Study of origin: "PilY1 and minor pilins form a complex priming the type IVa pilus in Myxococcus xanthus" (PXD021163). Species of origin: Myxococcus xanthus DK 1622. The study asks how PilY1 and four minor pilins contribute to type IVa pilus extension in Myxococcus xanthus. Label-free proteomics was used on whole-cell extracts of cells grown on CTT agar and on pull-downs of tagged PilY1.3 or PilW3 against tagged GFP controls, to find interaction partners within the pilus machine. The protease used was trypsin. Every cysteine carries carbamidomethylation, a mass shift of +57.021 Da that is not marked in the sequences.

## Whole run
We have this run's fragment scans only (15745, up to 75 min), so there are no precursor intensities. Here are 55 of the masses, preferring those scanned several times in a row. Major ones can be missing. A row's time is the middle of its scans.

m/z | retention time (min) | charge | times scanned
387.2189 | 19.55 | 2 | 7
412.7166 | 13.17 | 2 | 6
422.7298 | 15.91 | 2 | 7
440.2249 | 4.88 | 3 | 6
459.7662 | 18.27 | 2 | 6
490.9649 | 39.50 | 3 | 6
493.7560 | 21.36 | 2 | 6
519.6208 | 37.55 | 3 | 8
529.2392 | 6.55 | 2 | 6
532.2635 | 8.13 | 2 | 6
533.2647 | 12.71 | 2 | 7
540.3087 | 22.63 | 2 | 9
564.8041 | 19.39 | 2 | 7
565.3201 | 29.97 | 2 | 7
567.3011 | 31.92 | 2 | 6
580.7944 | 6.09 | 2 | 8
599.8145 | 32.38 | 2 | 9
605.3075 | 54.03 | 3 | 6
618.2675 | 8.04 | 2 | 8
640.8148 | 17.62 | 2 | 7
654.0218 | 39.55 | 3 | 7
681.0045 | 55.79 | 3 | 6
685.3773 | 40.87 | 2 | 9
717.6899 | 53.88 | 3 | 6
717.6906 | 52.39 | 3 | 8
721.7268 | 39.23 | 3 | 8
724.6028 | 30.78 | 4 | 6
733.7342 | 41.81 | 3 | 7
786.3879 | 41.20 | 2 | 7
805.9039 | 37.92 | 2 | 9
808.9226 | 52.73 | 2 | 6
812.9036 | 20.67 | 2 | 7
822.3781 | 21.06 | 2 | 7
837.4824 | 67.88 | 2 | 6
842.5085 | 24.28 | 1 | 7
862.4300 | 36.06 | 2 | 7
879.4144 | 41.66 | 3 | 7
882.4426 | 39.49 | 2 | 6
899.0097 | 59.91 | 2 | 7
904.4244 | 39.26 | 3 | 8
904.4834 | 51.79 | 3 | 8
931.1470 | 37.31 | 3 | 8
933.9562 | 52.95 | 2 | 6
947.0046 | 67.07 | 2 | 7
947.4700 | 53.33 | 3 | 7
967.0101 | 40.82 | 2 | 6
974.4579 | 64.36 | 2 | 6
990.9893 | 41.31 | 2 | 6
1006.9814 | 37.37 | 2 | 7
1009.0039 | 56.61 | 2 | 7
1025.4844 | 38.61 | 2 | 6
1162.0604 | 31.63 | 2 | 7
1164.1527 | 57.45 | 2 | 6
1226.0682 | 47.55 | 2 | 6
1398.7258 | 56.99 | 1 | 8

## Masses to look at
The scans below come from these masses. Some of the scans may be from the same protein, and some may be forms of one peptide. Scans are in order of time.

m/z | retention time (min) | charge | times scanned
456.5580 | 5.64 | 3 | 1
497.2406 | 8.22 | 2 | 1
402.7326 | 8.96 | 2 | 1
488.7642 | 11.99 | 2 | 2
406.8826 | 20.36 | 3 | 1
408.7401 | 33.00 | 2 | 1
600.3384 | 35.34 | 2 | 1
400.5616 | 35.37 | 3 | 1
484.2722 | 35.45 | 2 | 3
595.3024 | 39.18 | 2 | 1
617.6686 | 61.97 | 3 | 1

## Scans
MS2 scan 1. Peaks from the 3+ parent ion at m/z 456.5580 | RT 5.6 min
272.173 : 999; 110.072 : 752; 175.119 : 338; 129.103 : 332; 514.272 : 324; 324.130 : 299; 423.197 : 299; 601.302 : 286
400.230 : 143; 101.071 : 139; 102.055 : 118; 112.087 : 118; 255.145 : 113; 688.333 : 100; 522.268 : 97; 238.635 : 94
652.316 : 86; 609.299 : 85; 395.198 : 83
Candidates, best first:
  EGHVVSASSNQPR (99%)
From: PatA-like N-terminal domain-containing protein (MXAN_3211, Q1D7G1)
Labelled peaks:
m/z 272.173: y2
m/z 110.072: imm. H
m/z 175.119: y1
m/z 514.272: y4
m/z 324.130: b3
m/z 423.197: b4
m/z 601.302: y5
m/z 400.230: y3
m/z 101.071: imm. Q
m/z 102.055: a1
m/z 112.087: imm. R-NH3
m/z 255.145: y2-NH3
m/z 688.333: y6
m/z 522.268: b5
m/z 609.299: b6

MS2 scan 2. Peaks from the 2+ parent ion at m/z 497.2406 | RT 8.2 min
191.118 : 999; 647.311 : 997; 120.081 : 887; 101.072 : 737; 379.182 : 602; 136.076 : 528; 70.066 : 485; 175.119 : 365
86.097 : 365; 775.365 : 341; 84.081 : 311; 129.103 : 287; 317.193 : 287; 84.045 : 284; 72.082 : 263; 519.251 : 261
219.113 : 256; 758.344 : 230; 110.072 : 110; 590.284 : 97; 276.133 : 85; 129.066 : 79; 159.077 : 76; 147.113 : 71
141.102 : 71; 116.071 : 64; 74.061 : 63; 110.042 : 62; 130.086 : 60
Candidates, best first:
  AFQGASDAAR (99%)
From: Lantibiotic biosynthesis protein dehydration domain-containing protein (MXAN_0544, Q1DEW0)
Labelled peaks:
m/z 191.118: a2
m/z 647.311: y7
m/z 120.081: imm. F
m/z 101.072: imm. Q
m/z 379.182: y8-H2O^2
m/z 175.119: y1
m/z 775.365: y8
m/z 317.193: y3
m/z 84.045: imm. Q-NH3
m/z 519.251: y5
m/z 219.113: b2
m/z 758.344: y8-NH3
m/z 590.284: y6
m/z 276.133: internal-FQ
m/z 129.066: internal-GA
m/z 159.077: internal-AS

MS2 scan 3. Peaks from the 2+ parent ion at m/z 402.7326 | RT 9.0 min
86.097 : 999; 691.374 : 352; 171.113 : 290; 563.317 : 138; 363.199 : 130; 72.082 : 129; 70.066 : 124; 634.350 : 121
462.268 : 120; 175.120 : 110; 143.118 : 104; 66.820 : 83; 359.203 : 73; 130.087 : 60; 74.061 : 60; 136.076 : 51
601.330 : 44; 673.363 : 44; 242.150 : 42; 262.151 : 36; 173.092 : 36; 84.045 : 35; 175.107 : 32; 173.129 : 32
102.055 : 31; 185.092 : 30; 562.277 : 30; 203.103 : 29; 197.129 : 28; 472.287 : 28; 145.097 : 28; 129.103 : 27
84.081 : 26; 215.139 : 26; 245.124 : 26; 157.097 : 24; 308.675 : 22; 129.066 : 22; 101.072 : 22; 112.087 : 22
Candidates, best first:
  LGATVTSR (99%)
From: Uncharacterized protein (MXAN_2406, Q1D9P7)
Labelled peaks:
m/z 86.097: imm. L/I
m/z 691.374: y7
m/z 171.113: b2
m/z 563.317: y5
m/z 363.199: y3
m/z 72.082: imm. V
m/z 634.350: y6
m/z 462.268: y4
m/z 175.120: y1
m/z 143.118: a2
m/z 74.061: imm. T
m/z 673.363: y7-H2O
m/z 242.150: b3
m/z 262.151: y2
m/z 173.092: internal-AT
m/z 145.097: internal-AT-CO
m/z 245.124: y2-NH3
m/z 308.675: y6-H2O^2
m/z 129.066: internal-GA
m/z 101.072: internal-GA-CO
m/z 112.087: imm. R-NH3

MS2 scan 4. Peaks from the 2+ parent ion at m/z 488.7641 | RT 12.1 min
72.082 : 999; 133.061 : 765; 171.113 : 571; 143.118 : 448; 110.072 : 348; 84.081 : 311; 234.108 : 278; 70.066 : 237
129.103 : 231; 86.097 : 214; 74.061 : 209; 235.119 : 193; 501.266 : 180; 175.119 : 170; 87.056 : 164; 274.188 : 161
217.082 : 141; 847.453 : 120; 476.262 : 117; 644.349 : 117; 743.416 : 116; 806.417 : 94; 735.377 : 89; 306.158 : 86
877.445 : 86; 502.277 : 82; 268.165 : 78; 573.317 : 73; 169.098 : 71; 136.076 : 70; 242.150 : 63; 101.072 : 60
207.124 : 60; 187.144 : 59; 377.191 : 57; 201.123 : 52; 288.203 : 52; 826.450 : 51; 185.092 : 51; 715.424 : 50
Candidates, best first:
  VAAPHPAVTN (99%)
From: Outer membrane protein beta-barrel domain-containing protein (MXAN_3146, Q1D7M4)
Labelled peaks:
m/z 72.082: imm. V
m/z 133.061: y1
m/z 171.113: b2
m/z 143.118: a2
m/z 110.072: imm. H
m/z 234.108: y2
m/z 70.066: imm. P
m/z 74.061: imm. T
m/z 235.119: internal-PH
m/z 501.266: y5
m/z 87.056: imm. N
m/z 217.082: y2-NH3
m/z 476.262: b5
m/z 644.349: b7
m/z 743.416: b8
m/z 806.417: y8
m/z 735.377: y7
m/z 306.158: internal-APH
m/z 877.445: y9
m/z 502.277: internal-PHPAV
m/z 268.165: internal-PAV
m/z 573.317: b6
m/z 169.098: internal-AP
m/z 242.150: b3
m/z 207.124: internal-PH-CO
m/z 377.191: internal-AAPH
m/z 201.123: internal-VT
m/z 826.450: b9-H2O
m/z 715.424: a8

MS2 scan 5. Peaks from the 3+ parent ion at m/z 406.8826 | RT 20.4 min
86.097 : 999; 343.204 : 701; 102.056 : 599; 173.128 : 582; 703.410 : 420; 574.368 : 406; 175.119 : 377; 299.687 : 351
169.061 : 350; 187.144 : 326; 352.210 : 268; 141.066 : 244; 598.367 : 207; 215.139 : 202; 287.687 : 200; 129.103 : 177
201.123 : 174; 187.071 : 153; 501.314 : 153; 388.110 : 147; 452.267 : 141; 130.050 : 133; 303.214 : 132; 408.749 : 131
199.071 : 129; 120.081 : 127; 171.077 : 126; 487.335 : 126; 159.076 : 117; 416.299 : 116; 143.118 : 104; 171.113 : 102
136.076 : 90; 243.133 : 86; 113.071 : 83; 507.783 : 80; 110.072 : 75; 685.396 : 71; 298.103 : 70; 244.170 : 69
Candidates, best first:
  EGESIESALKR (99%)
From: Small ribosomal subunit protein bS21 (rpsU, Q1D1W9)
Labelled peaks:
m/z 86.097: imm. L/I
m/z 343.204: y6-H2O^2
m/z 102.056: a1
m/z 173.128: internal-SI-CO
m/z 703.410: y6
m/z 574.368: y5
m/z 175.119: y1
m/z 169.061: b2-H2O
m/z 352.210: y6^2
m/z 215.139: internal-IE-CO
m/z 287.687: y5^2
m/z 201.123: internal-SI
m/z 187.071: b2
m/z 452.267: y8^2
m/z 303.214: y2
m/z 408.749: y7^2
m/z 487.335: y4
m/z 159.076: a2
m/z 416.299: y3
m/z 243.133: internal-IE
m/z 507.783: y9-H2O^2
m/z 685.396: y6-H2O
m/z 298.103: b3-H2O
m/z 244.170: y4^2

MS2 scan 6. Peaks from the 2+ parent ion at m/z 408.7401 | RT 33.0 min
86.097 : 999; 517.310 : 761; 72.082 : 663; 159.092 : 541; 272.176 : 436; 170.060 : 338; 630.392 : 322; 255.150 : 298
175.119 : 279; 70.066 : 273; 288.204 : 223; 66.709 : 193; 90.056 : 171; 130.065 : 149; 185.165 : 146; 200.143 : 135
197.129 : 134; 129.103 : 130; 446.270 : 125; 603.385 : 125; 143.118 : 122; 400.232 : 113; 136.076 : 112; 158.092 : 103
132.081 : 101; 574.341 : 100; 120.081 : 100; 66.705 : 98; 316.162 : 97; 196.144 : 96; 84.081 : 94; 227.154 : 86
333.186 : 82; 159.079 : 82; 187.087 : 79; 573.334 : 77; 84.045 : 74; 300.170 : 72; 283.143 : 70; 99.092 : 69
Candidates, best first:
  WLAISAR (90%)
  WLALSAR (10%)
From: Outer membrane protein beta-barrel domain-containing protein (MXAN_3146, Q1D7M4)
Labelled peaks, assuming the first:
m/z 86.097: imm. L/I
m/z 517.310: y5
m/z 159.092: imm. W
m/z 272.176: a2
m/z 630.392: y6
m/z 175.119: y1
m/z 446.270: y4
m/z 400.232: p-NH3^2
m/z 158.092: y1-NH3
m/z 316.162: y3-NH3
m/z 333.186: y3
m/z 300.170: b2

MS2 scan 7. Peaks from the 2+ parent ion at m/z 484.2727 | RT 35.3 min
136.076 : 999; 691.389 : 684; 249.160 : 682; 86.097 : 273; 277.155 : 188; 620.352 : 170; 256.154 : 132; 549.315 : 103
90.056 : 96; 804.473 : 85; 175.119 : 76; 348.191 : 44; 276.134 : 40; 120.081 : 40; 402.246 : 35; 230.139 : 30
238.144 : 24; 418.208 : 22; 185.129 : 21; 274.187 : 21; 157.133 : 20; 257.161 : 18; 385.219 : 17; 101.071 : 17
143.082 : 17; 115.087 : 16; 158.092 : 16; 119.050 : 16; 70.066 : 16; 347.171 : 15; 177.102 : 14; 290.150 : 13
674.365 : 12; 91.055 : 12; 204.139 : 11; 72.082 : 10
Candidates, best first:
  YLAAFQVR (99%)
From: Lipoprotein (MXAN_5771, Q1D0B5)
Labelled peaks:
m/z 136.076: imm. Y
m/z 691.389: y6
m/z 249.160: a2
m/z 86.097: imm. L/I
m/z 277.155: b2
m/z 620.352: y5
m/z 549.315: y4
m/z 804.473: y7
m/z 175.119: y1
m/z 348.191: b3
m/z 276.134: internal-FQ
m/z 120.081: imm. F
m/z 402.246: y3
m/z 418.208: internal-AAFQ
m/z 185.129: internal-LA
m/z 274.187: y2
m/z 157.133: internal-LA-CO
m/z 257.161: y2-NH3
m/z 385.219: y3-NH3
m/z 101.071: imm. Q
m/z 143.082: internal-AA
m/z 115.087: internal-AA-CO
m/z 158.092: y1-NH3
m/z 347.171: internal-AFQ
m/z 290.150: internal-AAF
m/z 674.365: y6-NH3
m/z 72.082: imm. V

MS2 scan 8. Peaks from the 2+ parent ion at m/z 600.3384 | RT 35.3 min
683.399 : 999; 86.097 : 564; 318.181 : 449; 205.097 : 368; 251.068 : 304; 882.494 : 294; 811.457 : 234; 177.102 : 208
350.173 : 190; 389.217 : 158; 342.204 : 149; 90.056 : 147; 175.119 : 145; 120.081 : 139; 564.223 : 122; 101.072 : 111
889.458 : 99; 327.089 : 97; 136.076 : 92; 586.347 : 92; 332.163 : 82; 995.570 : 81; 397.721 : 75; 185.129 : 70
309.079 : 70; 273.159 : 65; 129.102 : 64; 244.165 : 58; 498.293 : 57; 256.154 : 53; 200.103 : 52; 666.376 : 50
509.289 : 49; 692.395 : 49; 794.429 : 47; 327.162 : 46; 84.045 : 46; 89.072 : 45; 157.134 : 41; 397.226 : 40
Candidates, best first:
  GFLAQPPWKR (99%)
From: Peptidase, M50A (S2P protease) subfamily (MXAN_2557, Q1D997)
Labelled peaks:
m/z 683.399: y5
m/z 86.097: imm. L/I
m/z 318.181: b3
m/z 205.097: b2
m/z 882.494: y7
m/z 811.457: y6
m/z 177.102: a2
m/z 389.217: b4
m/z 342.204: y5^2
m/z 175.119: y1
m/z 120.081: imm. F
m/z 101.072: imm. Q
m/z 586.347: y4
m/z 995.570: y8
m/z 397.721: y6-NH3^2
m/z 185.129: internal-LA
m/z 498.293: y8^2
m/z 200.103: internal-AQ
m/z 666.376: y5-NH3
m/z 509.289: internal-PPWK
m/z 794.429: y6-NH3
m/z 84.045: imm. Q-NH3
m/z 157.134: internal-LA-CO

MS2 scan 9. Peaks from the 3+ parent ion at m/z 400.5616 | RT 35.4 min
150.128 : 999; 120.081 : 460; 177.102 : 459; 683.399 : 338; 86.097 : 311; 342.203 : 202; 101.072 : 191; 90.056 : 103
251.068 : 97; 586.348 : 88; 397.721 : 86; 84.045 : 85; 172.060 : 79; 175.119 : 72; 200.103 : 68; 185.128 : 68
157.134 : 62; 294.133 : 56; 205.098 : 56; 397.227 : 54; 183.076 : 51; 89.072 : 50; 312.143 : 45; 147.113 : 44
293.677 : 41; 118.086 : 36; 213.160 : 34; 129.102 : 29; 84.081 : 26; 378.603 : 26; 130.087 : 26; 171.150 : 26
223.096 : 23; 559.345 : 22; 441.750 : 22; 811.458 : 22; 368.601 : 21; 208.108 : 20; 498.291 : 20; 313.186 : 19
Same neutral mass as scan 8, at another charge and at about the same time. The peaks in common include scan 8's b2, y1, y4, y5, y5^2, y6 and y8^2.
Candidates, best first:
  GFLAQPPWKR (99%)
From: Peptidase, M50A (S2P protease) subfamily (MXAN_2557, Q1D997)
Labelled peaks:
m/z 120.081: imm. F
m/z 177.102: a2
m/z 683.399: y5
m/z 86.097: imm. L/I
m/z 342.203: y5^2
m/z 101.072: imm. Q
m/z 586.348: y4
m/z 397.721: y6-NH3^2
m/z 84.045: imm. Q-NH3
m/z 175.119: y1
m/z 200.103: internal-AQ
m/z 185.128: internal-LA
m/z 157.134: internal-LA-CO
m/z 205.098: b2
m/z 293.677: y4^2
m/z 84.081: imm. K-NH3
m/z 441.750: y7^2
m/z 811.458: y6
m/z 498.291: y8^2
m/z 313.186: internal-LAQ

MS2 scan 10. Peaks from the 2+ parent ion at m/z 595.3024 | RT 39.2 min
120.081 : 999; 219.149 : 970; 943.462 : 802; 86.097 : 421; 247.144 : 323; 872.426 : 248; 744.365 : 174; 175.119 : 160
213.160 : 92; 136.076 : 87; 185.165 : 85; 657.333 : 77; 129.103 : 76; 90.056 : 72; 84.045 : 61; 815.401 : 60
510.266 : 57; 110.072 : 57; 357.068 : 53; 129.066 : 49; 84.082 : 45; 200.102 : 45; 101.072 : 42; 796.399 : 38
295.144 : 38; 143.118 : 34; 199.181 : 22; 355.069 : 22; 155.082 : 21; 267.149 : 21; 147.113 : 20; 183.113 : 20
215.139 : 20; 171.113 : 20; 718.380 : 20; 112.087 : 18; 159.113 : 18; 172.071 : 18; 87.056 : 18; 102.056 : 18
Candidates, best first:
  FVAGASFSTFR (99%)
From: Uncharacterized protein (MXAN_2406, Q1D9P7)
Labelled peaks:
m/z 120.081: imm. F
m/z 219.149: a2
m/z 943.462: y9
m/z 247.144: b2
m/z 872.426: y8
m/z 744.365: y6
m/z 175.119: y1
m/z 657.333: y5
m/z 815.401: y7
m/z 510.266: y4
m/z 129.066: internal-AG
m/z 200.102: internal-AGA
m/z 101.072: internal-AG-CO
m/z 143.118: internal-VA-CO
m/z 171.113: internal-VA
m/z 112.087: imm. R-NH3

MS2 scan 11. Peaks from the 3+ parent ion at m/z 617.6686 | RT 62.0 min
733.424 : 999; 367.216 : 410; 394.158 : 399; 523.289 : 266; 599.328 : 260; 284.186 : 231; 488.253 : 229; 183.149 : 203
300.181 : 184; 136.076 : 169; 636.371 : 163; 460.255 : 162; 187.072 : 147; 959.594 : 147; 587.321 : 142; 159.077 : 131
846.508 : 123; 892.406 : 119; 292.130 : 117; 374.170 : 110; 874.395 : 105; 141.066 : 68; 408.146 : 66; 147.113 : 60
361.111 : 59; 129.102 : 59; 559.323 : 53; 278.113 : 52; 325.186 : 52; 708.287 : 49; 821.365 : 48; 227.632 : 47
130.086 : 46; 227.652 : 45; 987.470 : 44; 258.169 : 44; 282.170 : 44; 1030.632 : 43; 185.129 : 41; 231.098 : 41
Candidates, best first:
  GETEYQIALLPLGGYVK (99%)
From: Peptidase, M50A (S2P protease) subfamily (MXAN_2557, Q1D997)
Labelled peaks:
m/z 733.424: y7
m/z 367.216: y7^2
m/z 523.289: y5
m/z 488.253: internal-PLGGY
m/z 136.076: imm. Y
m/z 636.371: y6
m/z 187.072: b2
m/z 959.594: y9
m/z 587.321: internal-PLGGYV
m/z 159.077: a2
m/z 846.508: y8
m/z 892.406: b8
m/z 292.130: internal-YQ
m/z 874.395: b8-H2O
m/z 147.113: y1
m/z 129.102: y1-H2O
m/z 278.113: internal-GGY
m/z 325.186: internal-PLGG
m/z 708.287: b6
m/z 821.365: b7
m/z 130.086: y1-NH3
m/z 1030.632: y10
m/z 185.129: internal-IA
m/z 231.098: internal-ET

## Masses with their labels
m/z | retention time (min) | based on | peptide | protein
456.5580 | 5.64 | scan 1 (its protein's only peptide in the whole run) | EGHVVSASSNQPR | PatA-like N-terminal domain-containing protein (Q1D7G1) (rests on one peptide)
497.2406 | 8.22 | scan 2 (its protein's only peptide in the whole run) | AFQGASDAAR | Lantibiotic biosynthesis protein dehydration domain-containing protein (Q1DEW0) (rests on one peptide)
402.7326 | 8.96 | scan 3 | LGATVTSR | Uncharacterized protein (Q1D9P7)
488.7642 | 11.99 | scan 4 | VAAPHPAVTN | Outer membrane protein beta-barrel domain-containing protein (Q1D7M4)
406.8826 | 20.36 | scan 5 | EGESIESALKR | rpsU
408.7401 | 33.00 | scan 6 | WLAISAR | Outer membrane protein beta-barrel domain-containing protein (Q1D7M4)
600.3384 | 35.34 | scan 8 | GFLAQPPWKR | Peptidase, M50A (S2P protease) subfamily (Q1D997)
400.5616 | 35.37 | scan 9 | GFLAQPPWKR | Peptidase, M50A (S2P protease) subfamily (Q1D997)
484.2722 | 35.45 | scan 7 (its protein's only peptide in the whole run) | YLAAFQVR | Lipoprotein (Q1D0B5) (rests on one peptide)
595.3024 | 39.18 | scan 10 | FVAGASFSTFR | Uncharacterized protein (Q1D9P7)
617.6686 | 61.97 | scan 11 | GETEYQIALLPLGGYVK | Peptidase, M50A (S2P protease) subfamily (Q1D997)

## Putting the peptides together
- Scans 3 and 10: 2 peptides of Uncharacterized protein (MXAN_2406, Q1D9P7). These scans cover residues 252-259 and 318-328 of its 330 residues.
- Scans 4 and 6: 2 peptides of Outer membrane protein beta-barrel domain-containing protein (MXAN_3146, Q1D7M4). These scans cover residues 40-46 and 220-229 of its 229 residues.
- Scans 8, 9 and 11: 2 peptides of Peptidase, M50A (S2P protease) subfamily (MXAN_2557, Q1D997). These scans cover residues 63-79 and 97-106 of its 555 residues.